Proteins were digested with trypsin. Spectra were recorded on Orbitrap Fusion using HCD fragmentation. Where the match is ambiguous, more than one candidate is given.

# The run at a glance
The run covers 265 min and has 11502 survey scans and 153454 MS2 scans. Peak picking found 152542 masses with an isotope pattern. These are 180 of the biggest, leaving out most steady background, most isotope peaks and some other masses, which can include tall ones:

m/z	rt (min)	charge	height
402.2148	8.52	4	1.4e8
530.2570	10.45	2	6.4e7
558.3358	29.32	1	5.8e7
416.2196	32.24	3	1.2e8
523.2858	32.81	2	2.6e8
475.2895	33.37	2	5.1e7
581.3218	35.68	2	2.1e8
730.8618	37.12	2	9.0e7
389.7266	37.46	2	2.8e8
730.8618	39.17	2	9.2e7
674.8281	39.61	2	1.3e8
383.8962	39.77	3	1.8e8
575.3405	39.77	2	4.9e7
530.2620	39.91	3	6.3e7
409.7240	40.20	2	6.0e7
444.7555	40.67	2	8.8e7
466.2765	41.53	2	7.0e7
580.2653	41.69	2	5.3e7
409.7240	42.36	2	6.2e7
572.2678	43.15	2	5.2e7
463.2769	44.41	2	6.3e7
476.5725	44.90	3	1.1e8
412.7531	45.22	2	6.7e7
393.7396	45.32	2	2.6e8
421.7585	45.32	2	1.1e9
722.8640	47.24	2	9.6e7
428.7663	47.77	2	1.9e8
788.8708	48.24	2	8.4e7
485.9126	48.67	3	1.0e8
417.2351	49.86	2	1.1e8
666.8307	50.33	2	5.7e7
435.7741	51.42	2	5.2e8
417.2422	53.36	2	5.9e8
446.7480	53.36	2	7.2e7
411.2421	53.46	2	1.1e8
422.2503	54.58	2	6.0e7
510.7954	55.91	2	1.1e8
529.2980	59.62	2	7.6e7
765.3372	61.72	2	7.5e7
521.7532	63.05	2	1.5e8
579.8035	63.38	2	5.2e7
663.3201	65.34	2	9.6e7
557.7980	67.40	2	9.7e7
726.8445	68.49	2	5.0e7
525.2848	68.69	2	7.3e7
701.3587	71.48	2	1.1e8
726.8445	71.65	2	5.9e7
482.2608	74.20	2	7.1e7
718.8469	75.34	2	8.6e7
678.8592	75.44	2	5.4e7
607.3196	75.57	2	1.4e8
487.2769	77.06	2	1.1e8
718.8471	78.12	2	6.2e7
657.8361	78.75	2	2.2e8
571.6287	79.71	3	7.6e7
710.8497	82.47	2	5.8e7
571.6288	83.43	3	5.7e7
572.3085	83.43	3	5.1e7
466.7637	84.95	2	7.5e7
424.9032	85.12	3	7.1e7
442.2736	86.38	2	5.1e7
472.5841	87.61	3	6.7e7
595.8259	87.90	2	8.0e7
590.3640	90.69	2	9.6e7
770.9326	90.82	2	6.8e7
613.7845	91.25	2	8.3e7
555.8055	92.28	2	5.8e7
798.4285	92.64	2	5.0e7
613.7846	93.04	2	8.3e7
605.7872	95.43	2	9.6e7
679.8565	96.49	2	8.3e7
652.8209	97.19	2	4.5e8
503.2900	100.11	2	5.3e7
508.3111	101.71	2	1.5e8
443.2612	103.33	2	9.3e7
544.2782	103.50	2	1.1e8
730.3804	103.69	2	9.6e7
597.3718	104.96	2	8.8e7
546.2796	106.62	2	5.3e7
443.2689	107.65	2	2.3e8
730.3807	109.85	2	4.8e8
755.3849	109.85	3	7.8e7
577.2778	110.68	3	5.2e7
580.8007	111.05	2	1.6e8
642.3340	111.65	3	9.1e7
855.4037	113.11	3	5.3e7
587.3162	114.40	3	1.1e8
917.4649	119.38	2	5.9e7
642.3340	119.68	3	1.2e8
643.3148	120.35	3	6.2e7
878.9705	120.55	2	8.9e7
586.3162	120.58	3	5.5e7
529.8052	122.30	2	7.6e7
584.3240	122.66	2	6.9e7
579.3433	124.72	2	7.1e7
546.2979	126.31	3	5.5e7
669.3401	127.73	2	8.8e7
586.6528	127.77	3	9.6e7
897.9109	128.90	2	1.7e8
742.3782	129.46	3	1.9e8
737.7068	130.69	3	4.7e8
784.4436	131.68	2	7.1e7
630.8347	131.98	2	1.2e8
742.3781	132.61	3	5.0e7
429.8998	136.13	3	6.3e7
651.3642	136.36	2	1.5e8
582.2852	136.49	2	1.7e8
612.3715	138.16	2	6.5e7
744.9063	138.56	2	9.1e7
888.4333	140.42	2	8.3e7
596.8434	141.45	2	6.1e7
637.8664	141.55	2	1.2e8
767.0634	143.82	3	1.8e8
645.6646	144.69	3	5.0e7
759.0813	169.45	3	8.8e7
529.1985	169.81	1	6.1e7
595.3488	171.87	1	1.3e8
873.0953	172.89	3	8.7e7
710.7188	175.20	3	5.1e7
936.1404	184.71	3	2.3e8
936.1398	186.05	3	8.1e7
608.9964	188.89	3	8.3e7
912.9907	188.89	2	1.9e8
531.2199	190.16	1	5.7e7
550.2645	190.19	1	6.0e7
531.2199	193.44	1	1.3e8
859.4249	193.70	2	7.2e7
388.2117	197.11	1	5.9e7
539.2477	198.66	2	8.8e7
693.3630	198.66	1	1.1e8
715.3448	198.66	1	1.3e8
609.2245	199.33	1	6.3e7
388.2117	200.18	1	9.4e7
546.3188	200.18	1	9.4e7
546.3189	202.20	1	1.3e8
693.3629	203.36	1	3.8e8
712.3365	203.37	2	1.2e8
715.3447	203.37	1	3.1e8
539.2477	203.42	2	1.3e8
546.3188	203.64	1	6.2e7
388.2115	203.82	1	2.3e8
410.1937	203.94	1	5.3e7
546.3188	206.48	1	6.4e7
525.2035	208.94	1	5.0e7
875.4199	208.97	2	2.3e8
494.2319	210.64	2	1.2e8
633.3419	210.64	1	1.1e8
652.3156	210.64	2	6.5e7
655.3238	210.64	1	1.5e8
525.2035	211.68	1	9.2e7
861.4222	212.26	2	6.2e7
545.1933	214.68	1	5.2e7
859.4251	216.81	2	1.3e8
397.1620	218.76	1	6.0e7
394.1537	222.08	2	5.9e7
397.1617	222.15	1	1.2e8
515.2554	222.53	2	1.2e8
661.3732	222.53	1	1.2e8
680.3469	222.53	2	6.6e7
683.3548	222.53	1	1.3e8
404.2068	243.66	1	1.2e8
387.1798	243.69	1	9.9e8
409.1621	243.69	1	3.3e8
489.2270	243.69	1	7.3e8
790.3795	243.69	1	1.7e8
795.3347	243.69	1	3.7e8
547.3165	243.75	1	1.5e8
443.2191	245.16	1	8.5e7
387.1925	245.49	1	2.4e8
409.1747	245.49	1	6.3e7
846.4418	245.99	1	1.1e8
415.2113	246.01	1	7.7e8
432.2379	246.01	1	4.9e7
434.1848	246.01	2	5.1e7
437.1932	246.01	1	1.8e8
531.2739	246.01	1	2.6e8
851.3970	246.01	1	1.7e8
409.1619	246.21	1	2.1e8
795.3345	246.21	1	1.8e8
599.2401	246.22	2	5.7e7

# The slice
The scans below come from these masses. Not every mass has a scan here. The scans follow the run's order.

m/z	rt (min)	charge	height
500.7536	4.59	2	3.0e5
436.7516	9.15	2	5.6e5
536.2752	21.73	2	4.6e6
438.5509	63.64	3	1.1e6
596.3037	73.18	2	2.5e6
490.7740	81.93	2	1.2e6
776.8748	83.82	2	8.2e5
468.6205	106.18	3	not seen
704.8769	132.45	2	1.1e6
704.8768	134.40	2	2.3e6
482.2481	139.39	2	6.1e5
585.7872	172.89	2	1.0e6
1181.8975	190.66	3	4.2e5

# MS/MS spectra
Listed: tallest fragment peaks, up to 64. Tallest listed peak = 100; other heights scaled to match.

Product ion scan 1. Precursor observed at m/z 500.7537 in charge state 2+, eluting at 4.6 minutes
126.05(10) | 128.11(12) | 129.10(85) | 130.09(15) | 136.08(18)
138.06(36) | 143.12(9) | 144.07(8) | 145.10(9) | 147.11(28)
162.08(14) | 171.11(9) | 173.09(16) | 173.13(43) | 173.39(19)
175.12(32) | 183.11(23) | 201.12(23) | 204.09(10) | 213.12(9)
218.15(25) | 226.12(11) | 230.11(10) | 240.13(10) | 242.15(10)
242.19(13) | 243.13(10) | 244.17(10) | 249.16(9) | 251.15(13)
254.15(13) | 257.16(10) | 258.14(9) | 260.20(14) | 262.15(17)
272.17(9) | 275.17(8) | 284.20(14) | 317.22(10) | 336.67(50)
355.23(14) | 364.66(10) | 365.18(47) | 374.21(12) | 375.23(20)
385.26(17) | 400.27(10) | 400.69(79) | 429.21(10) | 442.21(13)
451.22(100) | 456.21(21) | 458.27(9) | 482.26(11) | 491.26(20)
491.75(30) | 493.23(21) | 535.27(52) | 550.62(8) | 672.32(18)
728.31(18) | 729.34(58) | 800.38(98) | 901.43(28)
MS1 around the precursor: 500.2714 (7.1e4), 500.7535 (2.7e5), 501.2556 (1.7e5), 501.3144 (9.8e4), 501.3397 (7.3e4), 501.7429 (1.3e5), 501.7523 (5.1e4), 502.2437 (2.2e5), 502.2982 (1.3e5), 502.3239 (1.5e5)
Leading candidate: VTAGHC(+57.02)ISR (0.99)
Fragment annotation: 175.12 y1 | 262.15 y2 | 375.23 y3 | 535.27 y4 | 672.32 y5 | 336.67 y5^2+ | 729.34 y6 | 365.18 y6^2+ | 800.38 y7 | 400.69 y7^2+ | 901.43 y8 | 451.22 y8^2+ | 201.12 b2 | 442.21 y8-H2O^2+ | 183.11 b2-H2O | 254.15 b3-H2O | 173.13 a2 | 244.17 a3 | 491.75 precursor-H2O^2+ | 145.10 TA-CO internal | 173.09 TA internal | 230.11 TAG internal

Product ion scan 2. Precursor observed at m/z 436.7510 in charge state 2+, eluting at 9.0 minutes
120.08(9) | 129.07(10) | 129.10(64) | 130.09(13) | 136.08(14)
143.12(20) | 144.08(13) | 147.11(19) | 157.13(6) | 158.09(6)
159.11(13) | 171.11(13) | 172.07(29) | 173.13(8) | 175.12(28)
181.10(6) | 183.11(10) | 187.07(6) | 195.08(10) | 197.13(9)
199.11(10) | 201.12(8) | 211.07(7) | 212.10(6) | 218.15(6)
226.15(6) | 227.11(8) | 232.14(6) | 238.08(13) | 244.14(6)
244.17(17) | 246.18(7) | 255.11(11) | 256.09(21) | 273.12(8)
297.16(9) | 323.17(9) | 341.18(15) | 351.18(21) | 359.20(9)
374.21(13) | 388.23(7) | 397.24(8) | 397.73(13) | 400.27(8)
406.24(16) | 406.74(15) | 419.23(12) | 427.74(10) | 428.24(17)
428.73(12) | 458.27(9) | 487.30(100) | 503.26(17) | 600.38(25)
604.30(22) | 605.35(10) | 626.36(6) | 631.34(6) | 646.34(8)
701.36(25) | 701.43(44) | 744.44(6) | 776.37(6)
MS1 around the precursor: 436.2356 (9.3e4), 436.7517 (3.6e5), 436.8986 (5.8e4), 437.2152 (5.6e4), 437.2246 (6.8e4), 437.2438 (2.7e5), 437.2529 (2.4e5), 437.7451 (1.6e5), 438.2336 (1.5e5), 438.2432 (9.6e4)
Leading candidate: NGTLALAGR (0.98)
Fragment annotation: 175.12 y1 | 232.14 y2 | 487.30 y5 | 600.38 y6 | 701.43 y7 | 172.07 b2 | 273.12 b3 | 158.09 y1-NH3 | 255.11 b3-H2O | 256.09 b3-NH3 | 144.08 a2 | 427.74 precursor-H2O^2+ | 428.24 precursor-NH3^2+

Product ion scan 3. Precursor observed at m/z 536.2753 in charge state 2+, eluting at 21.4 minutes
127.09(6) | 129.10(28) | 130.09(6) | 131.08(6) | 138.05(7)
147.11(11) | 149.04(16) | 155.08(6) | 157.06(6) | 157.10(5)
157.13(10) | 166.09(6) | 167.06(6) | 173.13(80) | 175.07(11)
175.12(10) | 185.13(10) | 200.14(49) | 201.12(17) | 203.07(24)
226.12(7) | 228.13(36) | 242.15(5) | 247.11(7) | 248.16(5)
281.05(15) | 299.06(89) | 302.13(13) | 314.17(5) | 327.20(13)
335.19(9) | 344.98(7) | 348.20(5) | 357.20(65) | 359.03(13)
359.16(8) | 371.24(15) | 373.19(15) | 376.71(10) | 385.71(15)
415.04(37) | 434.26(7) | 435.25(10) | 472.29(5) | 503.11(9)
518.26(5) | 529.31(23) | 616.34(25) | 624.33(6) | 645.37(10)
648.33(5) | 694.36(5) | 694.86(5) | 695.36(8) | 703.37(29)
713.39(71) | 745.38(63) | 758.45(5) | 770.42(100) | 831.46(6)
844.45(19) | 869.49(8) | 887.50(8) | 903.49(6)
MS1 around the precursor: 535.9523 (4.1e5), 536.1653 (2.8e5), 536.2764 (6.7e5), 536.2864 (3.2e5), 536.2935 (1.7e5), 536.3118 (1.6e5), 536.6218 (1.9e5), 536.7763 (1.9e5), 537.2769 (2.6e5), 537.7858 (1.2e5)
Leading candidate: SDVGPSGTPVR (0.99)
Fragment annotation: 175.12 y1 | 371.24 y3 | 472.29 y4 | 529.31 y5 | 616.34 y6 | 713.39 y7 | 357.20 y7^2+ | 770.42 y8 | 385.71 y8^2+ | 869.49 y9 | 435.25 y9^2+ | 203.07 b2 | 302.13 b3 | 359.16 b4 | 348.20 y7-H2O^2+ | 376.71 y8-H2O^2+ | 175.07 a2

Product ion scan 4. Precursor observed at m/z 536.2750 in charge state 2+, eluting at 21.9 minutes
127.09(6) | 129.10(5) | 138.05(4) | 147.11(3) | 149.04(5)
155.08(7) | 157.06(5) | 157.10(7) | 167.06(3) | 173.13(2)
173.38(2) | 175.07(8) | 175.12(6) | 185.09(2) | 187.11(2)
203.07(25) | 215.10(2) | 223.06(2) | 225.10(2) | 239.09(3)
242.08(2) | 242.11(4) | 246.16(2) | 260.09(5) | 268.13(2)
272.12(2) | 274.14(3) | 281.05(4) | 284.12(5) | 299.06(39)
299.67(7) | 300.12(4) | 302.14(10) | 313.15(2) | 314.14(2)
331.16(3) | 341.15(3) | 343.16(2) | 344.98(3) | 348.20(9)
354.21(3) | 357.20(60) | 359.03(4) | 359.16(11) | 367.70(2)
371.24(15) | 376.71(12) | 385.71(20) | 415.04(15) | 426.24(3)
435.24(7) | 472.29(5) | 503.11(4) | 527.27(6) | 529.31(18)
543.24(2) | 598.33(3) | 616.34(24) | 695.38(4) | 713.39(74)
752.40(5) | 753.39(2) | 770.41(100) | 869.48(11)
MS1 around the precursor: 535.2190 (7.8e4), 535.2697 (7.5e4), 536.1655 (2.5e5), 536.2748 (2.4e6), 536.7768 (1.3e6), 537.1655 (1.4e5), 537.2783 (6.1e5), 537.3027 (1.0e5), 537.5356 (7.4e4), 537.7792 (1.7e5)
Same precursor as scan 3 and at about the same time. Shared peaks include scan 3's y5, y6, y7, y7^2+, y8, y8^2+, y9 and y9^2+.
Leading candidate: SDVGPSGTPVR (0.99)
Fragment annotation: 175.12 y1 | 371.24 y3 | 472.29 y4 | 529.31 y5 | 616.34 y6 | 713.39 y7 | 357.20 y7^2+ | 770.41 y8 | 385.71 y8^2+ | 869.48 y9 | 435.24 y9^2+ | 203.07 b2 | 302.14 b3 | 359.16 b4 | 543.24 b6 | 354.21 y3-NH3 | 598.33 y6-H2O | 299.67 y6-H2O^2+ | 695.38 y7-H2O | 348.20 y7-H2O^2+ | 752.40 y8-H2O | 753.39 y8-NH3 | 376.71 y8-H2O^2+ | 426.24 y9-H2O^2+ | 284.12 b3-H2O | 341.15 b4-H2O | 175.07 a2 | 274.14 a3 | 331.16 a4 | 527.27 precursor-H2O^2+ | 127.09 GP-CO internal | 129.10 VG-CO internal | 155.08 GP internal | 157.10 VG internal | 185.09 PS internal | 187.11 DV-CO internal | 215.10 DV internal | 242.11 GPS internal | 272.12 DVG internal | 343.16 PSGT internal

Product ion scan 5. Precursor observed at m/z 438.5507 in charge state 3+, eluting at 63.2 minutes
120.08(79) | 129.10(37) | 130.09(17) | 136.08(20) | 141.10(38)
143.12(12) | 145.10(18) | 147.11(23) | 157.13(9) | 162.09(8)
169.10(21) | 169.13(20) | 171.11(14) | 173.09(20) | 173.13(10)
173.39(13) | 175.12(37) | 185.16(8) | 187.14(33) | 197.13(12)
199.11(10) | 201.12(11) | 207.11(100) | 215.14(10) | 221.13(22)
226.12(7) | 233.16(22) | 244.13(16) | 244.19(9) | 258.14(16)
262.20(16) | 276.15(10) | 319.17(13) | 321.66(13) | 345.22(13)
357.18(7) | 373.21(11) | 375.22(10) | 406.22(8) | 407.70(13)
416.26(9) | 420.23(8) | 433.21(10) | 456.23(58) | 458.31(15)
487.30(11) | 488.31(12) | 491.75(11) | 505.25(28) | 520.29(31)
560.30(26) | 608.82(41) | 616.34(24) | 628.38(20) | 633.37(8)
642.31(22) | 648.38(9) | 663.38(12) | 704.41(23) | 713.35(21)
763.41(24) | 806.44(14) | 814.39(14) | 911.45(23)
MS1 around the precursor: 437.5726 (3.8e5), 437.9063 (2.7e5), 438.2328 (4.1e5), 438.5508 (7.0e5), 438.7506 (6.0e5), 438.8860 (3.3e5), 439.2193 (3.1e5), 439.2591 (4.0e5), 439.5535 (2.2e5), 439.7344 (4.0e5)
Leading candidate: SFPAPTAHWSGR (0.99)
Fragment annotation: 175.12 y1 | 319.17 y3 | 505.25 y4 | 642.31 y5 | 321.66 y5^2+ | 713.35 y6 | 357.18 y6^2+ | 814.39 y7 | 407.70 y7^2+ | 911.45 y8 | 456.23 y8^2+ | 491.75 y9^2+ | 207.11 a2 | 120.08 immonium F

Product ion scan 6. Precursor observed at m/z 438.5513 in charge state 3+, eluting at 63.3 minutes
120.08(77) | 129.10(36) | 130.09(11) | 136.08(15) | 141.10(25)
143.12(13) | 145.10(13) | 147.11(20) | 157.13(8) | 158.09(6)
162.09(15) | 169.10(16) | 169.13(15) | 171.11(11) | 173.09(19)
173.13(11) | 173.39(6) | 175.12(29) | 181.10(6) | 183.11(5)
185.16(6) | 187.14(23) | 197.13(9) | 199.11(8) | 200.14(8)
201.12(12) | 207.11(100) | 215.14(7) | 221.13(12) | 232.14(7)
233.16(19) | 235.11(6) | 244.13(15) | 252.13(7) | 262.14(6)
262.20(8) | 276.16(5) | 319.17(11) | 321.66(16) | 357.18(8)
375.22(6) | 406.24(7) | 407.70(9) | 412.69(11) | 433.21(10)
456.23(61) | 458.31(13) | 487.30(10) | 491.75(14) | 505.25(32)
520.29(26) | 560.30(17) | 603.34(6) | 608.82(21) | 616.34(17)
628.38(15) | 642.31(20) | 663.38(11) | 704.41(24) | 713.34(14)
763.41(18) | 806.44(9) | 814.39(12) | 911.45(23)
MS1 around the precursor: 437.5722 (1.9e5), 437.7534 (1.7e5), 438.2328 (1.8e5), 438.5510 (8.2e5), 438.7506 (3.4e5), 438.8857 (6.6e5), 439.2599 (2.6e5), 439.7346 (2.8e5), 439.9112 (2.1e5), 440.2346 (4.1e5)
Same precursor as scan 5 and at about the same time. Shared peaks include scan 5's y5^2+, y6, y6^2+, y7, y7^2+, y8, y8^2+ and y9^2+.
Leading candidate: SFPAPTAHWSGR (0.99)
Fragment annotation: 175.12 y1 | 232.14 y2 | 319.17 y3 | 505.25 y4 | 642.31 y5 | 321.66 y5^2+ | 713.34 y6 | 357.18 y6^2+ | 814.39 y7 | 407.70 y7^2+ | 911.45 y8 | 456.23 y8^2+ | 491.75 y9^2+ | 235.11 b2 | 158.09 y1-NH3 | 207.11 a2 | 141.10 PA-CO internal | 145.10 TA-CO internal | 169.10 PA internal | 171.11 PT-CO internal | 173.09 TA internal | 181.10 PT-H2O internal | 199.11 PT internal | 120.08 immonium F

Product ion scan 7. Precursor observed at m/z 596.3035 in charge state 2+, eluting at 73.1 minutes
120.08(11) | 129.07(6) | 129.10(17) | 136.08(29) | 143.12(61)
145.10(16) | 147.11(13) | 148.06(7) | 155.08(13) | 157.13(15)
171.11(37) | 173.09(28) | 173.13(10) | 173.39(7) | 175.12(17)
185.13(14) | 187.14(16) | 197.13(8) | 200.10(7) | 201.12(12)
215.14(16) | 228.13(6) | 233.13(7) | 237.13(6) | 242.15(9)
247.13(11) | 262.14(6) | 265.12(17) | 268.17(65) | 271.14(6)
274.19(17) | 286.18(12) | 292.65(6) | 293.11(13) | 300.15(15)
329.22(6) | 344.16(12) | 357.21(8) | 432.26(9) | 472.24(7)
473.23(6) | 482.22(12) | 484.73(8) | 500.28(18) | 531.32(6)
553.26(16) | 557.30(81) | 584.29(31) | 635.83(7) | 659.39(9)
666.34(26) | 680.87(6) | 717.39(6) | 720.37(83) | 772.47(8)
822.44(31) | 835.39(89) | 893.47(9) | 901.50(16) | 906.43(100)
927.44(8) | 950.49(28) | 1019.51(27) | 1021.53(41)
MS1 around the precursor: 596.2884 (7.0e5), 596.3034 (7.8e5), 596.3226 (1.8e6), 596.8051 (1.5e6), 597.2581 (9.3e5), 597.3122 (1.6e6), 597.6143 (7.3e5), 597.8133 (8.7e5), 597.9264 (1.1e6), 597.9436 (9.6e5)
Leading candidate: ATLADYGPEVR (0.99)
Fragment annotation: 175.12 y1 | 274.19 y2 | 500.28 y4 | 557.30 y5 | 720.37 y6 | 835.39 y7 | 906.43 y8 | 1019.51 y9 | 173.09 b2 | 286.18 b3 | 357.21 b4 | 472.24 b5 | 155.08 b2-H2O | 268.17 b3-H2O | 145.10 a2 | 329.22 a4 | 157.13 LA-CO internal | 185.13 LA internal | 187.14 TL-CO internal | 197.13 TL-H2O internal | 215.14 TL internal | 300.15 LAD internal | 136.08 immonium Y
Further peaks fit a co-eluting peptide: AVAGAGVLAGYDK (2+, m/z 596.32): 147.11 y1 | 171.11 b2 | 242.15 b3 | 262.14 y2 | 482.22 y4 | 553.26 y5 | 666.34 y6 | 822.44 y8 | 893.47 y9 | 950.49 y10 | 1021.53 y11

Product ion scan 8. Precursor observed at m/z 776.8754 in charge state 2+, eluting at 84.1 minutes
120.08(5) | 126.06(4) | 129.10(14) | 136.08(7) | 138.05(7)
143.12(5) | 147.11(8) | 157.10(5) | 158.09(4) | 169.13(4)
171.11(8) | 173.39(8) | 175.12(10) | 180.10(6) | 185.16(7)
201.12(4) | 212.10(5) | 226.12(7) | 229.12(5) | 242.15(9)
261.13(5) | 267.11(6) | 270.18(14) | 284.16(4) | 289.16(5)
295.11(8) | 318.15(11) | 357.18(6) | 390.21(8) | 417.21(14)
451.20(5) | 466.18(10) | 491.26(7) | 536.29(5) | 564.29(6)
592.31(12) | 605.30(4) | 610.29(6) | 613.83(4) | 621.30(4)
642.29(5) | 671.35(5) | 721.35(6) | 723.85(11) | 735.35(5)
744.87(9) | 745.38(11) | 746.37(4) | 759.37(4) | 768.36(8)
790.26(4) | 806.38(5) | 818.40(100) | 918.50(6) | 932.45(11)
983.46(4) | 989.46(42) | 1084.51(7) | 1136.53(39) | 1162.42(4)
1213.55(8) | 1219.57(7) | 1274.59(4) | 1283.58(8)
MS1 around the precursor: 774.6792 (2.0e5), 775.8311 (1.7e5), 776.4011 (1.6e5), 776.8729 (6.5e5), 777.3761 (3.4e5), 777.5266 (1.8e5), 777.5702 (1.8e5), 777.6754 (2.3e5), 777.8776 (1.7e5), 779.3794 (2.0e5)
Leading candidate: VGIM(+15.99)FGNPETTTGGR (0.99)
Fragment annotation: 175.12 y1 | 289.16 y3 | 390.21 y4 | 491.26 y5 | 592.31 y6 | 721.35 y7 | 818.40 y8 | 932.45 y9 | 989.46 y10 | 1136.53 y11 | 1283.58 y12 | 642.29 y12^2+ | 157.10 b2 | 270.18 b3 | 417.21 b4 | 564.29 b5 | 621.30 b6 | 735.35 b7 | 158.09 y1-NH3 | 1219.57 y12-CH4SO | 610.29 y12-CH4SO^2+ | 671.35 b7-CH4SO | 129.10 a2 | 536.29 a5 | 744.87 precursor-CH4SO^2+ | 768.36 precursor-NH3^2+ | 143.12 GI-CO internal | 171.11 GI internal | 212.10 NP internal | 261.13 IM(+15.99) internal | 267.11 M(+15.99)F-CO internal | 295.11 M(+15.99)F internal | 318.15 GIM(+15.99) internal | 466.18 M(+15.99)FGN internal | 120.08 immonium F | 745.38 precursor-CH4SO^2+ iso1

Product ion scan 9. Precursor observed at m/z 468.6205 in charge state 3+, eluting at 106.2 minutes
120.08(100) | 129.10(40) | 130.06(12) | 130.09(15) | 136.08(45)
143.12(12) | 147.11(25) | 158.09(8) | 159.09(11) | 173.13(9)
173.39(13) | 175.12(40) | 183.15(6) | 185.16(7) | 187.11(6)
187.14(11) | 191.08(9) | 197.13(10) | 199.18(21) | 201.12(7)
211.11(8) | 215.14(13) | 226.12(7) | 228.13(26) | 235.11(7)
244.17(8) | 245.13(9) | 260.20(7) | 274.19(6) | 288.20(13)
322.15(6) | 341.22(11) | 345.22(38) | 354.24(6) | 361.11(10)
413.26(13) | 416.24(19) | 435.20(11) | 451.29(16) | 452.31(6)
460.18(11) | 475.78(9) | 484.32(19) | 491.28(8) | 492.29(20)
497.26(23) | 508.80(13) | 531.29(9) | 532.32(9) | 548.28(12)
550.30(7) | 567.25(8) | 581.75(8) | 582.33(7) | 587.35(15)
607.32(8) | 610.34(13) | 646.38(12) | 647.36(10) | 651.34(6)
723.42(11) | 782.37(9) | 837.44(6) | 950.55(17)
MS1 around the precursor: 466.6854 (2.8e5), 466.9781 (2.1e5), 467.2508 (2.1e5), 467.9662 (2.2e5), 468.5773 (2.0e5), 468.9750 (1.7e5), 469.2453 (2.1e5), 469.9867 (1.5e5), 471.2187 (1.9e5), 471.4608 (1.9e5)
Leading candidate: VQLIGGIILHQGR (0.50) or VQLLGGIILHQGR (0.50)
Fragment annotation, taking the likeliest candidate: 175.12 y1 | 497.26 y4 | 610.34 y5 | 723.42 y6 | 950.55 y9 | 475.78 y9^2+ | 532.32 y10^2+ | 228.13 b2 | 341.22 b3 | 158.09 y1-NH3 | 211.11 b2-NH3

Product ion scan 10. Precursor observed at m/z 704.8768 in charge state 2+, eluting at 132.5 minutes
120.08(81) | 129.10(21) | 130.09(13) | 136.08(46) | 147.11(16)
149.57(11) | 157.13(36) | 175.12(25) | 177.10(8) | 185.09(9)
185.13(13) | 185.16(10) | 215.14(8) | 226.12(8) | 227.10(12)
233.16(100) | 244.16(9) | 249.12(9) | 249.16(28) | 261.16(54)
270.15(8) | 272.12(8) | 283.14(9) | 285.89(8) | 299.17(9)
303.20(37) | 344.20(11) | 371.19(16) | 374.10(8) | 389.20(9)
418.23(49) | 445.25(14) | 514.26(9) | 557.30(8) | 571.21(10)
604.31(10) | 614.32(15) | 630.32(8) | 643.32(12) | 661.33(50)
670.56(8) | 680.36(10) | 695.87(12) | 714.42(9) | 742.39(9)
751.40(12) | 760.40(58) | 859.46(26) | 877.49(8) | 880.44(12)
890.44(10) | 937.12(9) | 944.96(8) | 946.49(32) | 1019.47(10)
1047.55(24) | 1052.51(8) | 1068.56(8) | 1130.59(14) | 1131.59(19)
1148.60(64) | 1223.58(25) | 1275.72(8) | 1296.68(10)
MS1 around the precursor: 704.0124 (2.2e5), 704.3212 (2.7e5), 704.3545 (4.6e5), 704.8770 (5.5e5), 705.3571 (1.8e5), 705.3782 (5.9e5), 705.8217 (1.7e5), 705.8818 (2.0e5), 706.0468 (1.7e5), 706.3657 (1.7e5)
Leading candidate: IFTTSVVGWDGVK (0.99)
Fragment annotation: 147.11 y1 | 303.20 y3 | 418.23 y4 | 604.31 y5 | 661.33 y6 | 760.40 y7 | 859.46 y8 | 946.49 y9 | 1047.55 y10 | 1148.60 y11 | 261.16 b2 | 129.10 y1-H2O | 130.09 y1-NH3 | 643.32 y6-H2O | 742.39 y7-H2O | 1130.59 y11-H2O | 344.20 b3-H2O | 445.25 b4-H2O | 233.16 a2 | 695.87 precursor-H2O^2+ | 249.12 FT internal | 272.12 DGV internal | 389.20 TTSV internal | 120.08 immonium F | 1131.59 y11-H2O iso1

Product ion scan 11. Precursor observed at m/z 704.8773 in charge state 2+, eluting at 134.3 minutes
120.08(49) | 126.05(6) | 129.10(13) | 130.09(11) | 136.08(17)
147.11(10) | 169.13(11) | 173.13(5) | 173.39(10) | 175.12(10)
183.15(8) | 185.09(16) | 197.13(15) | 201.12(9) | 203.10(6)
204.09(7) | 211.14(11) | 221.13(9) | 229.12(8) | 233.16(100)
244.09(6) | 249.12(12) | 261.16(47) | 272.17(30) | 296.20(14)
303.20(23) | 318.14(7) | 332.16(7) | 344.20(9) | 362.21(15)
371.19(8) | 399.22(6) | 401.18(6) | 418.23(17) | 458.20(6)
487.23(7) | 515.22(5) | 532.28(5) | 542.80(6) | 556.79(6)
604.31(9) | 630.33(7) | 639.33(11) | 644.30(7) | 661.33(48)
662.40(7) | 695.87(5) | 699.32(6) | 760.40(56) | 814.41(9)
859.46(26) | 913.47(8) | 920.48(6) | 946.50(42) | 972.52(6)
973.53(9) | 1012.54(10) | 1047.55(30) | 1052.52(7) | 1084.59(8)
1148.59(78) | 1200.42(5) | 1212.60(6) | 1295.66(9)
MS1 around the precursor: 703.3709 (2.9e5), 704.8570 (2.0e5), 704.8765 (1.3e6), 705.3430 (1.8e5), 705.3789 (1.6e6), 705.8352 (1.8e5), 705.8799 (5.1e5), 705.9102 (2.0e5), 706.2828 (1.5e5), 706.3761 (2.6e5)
Same precursor as scan 10, but 2 min later. Shared peaks include that scan's y4, y5, y6, y7, y8, y9, y10 and y11.
Leading candidate: IFTTSVVGWDGVK (0.99)
Fragment annotation: 147.11 y1 | 303.20 y3 | 418.23 y4 | 604.31 y5 | 661.33 y6 | 760.40 y7 | 859.46 y8 | 946.50 y9 | 1047.55 y10 | 1148.59 y11 | 1295.66 y12 | 261.16 b2 | 362.21 b3 | 129.10 y1-H2O | 130.09 y1-NH3 | 639.33 y12-H2O^2+ | 344.20 b3-H2O | 532.28 b5-H2O | 233.16 a2 | 695.87 precursor-H2O^2+ | 185.09 TT-H2O internal | 203.10 TT internal | 221.13 FT-CO internal | 249.12 FT internal | 458.20 VGWD internal | 120.08 immonium F

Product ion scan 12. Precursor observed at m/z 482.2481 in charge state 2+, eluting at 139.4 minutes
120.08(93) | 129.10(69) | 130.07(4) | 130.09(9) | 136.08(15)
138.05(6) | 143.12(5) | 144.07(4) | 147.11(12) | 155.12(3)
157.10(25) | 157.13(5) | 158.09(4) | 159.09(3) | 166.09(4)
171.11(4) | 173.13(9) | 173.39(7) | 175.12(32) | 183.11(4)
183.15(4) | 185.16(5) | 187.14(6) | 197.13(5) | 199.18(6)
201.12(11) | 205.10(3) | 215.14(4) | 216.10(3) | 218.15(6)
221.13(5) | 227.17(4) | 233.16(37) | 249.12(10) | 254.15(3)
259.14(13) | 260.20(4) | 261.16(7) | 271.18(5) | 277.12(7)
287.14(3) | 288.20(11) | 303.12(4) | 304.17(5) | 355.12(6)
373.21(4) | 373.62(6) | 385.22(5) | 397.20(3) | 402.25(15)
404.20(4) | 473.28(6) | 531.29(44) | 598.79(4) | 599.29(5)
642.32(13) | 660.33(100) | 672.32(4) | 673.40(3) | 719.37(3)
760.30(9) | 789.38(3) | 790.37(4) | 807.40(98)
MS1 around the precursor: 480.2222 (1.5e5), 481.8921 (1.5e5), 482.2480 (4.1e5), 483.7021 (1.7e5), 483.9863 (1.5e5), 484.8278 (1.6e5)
Leading candidate: (+43.01)-LFEENLR (0.85) or none of these (0.15)
Fragment annotation: 175.12 y1 | 288.20 y2 | 402.25 y3 | 531.29 y4 | 660.33 y5 | 807.40 y6 | 404.20 y6^2+ | 157.10 b1 | 304.17 b2 | 789.38 b6 | 158.09 y1-NH3 | 271.18 y2-NH3 | 385.22 y3-NH3 | 642.32 y5-H2O | 790.37 y6-NH3 | 129.10 a1 | 249.12 FE-CO internal | 277.12 FE internal | 120.08 immonium F

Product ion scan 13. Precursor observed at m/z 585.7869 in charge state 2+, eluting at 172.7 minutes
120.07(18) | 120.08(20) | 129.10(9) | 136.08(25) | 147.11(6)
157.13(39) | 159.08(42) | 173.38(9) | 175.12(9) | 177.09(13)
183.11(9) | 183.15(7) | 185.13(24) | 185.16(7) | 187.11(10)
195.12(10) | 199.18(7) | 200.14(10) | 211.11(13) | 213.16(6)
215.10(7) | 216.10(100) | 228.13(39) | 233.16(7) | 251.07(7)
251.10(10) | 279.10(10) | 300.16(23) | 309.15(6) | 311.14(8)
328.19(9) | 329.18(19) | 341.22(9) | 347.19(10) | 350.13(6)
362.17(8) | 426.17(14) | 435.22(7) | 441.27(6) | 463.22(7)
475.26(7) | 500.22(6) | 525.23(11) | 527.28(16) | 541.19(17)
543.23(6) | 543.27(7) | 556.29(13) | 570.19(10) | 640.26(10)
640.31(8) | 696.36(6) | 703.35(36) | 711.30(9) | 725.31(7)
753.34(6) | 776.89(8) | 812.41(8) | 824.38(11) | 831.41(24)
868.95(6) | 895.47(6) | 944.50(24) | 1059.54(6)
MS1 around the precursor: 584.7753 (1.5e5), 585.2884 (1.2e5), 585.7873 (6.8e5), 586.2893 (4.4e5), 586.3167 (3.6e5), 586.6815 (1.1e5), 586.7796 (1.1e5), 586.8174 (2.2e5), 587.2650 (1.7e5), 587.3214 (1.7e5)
Leading candidate: LADYFDVIGGT (0.99)
Fragment annotation: 120.07 y1 | 177.09 y2 | 347.19 y4 | 185.13 b2 | 300.16 b3 | 463.22 b4 | 725.31 b6 | 824.38 b7 | 159.08 y2-H2O | 216.10 y3-H2O | 329.18 y4-H2O | 543.27 y6-H2O | 157.13 a2 | 435.22 a4 | 185.16 VI-CO internal | 187.11 DV-CO internal | 213.16 VI internal | 215.10 DV internal | 228.13 IGG internal | 251.10 DY-CO internal | 279.10 DY internal | 311.14 YF internal | 328.19 DVI internal | 350.13 ADY internal | 362.17 FDV internal | 426.17 DYF internal | 475.26 FDVI internal | 525.23 YFDV internal | 541.19 DYFD internal | 120.08 immonium F | 136.08 immonium Y

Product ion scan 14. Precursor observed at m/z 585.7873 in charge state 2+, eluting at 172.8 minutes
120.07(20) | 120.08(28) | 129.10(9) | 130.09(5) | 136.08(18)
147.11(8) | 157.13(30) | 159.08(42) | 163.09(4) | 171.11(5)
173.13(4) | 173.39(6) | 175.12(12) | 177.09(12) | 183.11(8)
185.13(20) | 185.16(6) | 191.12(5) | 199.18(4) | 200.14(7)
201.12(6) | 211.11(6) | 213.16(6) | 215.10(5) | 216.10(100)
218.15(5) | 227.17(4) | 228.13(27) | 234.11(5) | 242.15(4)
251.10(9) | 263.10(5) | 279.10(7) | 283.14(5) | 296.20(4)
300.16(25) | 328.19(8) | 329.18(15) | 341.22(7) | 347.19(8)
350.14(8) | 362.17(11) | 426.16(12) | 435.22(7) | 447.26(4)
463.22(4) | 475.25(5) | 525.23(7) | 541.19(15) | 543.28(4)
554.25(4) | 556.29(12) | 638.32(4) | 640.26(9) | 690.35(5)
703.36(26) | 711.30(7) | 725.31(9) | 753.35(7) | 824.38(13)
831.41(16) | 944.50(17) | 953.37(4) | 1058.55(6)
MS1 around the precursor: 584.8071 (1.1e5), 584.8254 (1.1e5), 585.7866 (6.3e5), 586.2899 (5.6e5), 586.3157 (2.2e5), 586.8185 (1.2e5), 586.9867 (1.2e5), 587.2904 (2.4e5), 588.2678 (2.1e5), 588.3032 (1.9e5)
The same precursor as scan 13 and at about the same time. Shared peaks include scan 13's b2, b3, b4, b6, b7, y1, y2 and y4.
Leading candidate: LADYFDVIGGT (0.99)
Fragment annotation: 120.07 y1 | 177.09 y2 | 234.11 y3 | 347.19 y4 | 185.13 b2 | 300.16 b3 | 463.22 b4 | 725.31 b6 | 824.38 b7 | 159.08 y2-H2O | 216.10 y3-H2O | 329.18 y4-H2O | 543.28 y6-H2O | 690.35 y7-H2O | 157.13 a2 | 435.22 a4 | 171.11 IG internal | 185.16 VI-CO internal | 213.16 VI internal | 215.10 DV internal | 228.13 IGG internal | 251.10 DY-CO internal | 263.10 FD internal | 279.10 DY internal | 328.19 DVI internal | 350.14 ADY internal | 362.17 FDV internal | 426.16 DYF internal | 475.25 FDVI internal | 525.23 YFDV internal | 541.19 DYFD internal | 120.08 immonium F | 136.08 immonium Y

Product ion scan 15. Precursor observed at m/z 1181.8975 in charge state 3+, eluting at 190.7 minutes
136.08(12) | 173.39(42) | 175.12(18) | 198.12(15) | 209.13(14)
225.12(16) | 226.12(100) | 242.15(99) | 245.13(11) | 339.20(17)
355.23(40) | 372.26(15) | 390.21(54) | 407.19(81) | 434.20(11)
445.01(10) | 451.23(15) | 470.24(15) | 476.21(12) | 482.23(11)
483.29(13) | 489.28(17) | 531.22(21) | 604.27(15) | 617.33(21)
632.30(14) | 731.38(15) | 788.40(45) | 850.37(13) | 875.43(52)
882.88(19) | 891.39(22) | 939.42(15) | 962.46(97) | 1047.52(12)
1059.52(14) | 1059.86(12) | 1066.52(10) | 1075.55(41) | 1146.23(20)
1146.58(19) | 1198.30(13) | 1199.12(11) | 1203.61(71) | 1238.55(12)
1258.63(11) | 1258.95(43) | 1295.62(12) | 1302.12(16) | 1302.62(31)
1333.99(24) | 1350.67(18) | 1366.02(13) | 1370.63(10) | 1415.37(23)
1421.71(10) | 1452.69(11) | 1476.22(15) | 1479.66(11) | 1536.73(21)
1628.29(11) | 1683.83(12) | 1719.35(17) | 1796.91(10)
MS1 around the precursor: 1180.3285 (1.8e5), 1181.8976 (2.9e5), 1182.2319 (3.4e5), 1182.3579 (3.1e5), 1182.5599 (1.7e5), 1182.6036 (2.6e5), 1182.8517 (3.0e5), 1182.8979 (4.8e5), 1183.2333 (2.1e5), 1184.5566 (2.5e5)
Leading candidate: M(+15.99)TGGLQTYASDQVQNNGLIDAFGALSSGNGAVSQR (0.99)
Fragment annotation: 175.12 y1 | 390.21 y3 | 489.28 y4 | 617.33 y6 | 731.38 y7 | 788.40 y8 | 875.43 y9 | 962.46 y10 | 1075.55 y11 | 1146.58 y12 | 1203.61 y13 | 1350.67 y14 | 1421.71 y15 | 1536.73 y16 | 476.21 b5 | 604.27 b6 | 939.42 b9 | 850.37 b8-H2O | 242.15 GAL internal | 136.08 immonium Y

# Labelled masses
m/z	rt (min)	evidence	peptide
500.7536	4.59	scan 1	VTAGHC(+57.02)ISR
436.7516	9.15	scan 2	NGTLALAGR
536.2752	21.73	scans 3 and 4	SDVGPSGTPVR
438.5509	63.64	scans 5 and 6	SFPAPTAHWSGR
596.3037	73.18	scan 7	ATLADYGPEVR
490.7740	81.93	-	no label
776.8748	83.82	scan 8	VGIM(+15.99)FGNPETTTGGR
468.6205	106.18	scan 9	VQLIGGIILHQGR (I or L uncertain)
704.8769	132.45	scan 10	IFTTSVVGWDGVK
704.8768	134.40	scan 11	IFTTSVVGWDGVK
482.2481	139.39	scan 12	(+43.01)-LFEENLR
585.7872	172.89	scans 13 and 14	LADYFDVIGGT
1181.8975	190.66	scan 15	M(+15.99)TGGLQTYASDQVQNNGLIDAFGALSSGNGAVSQR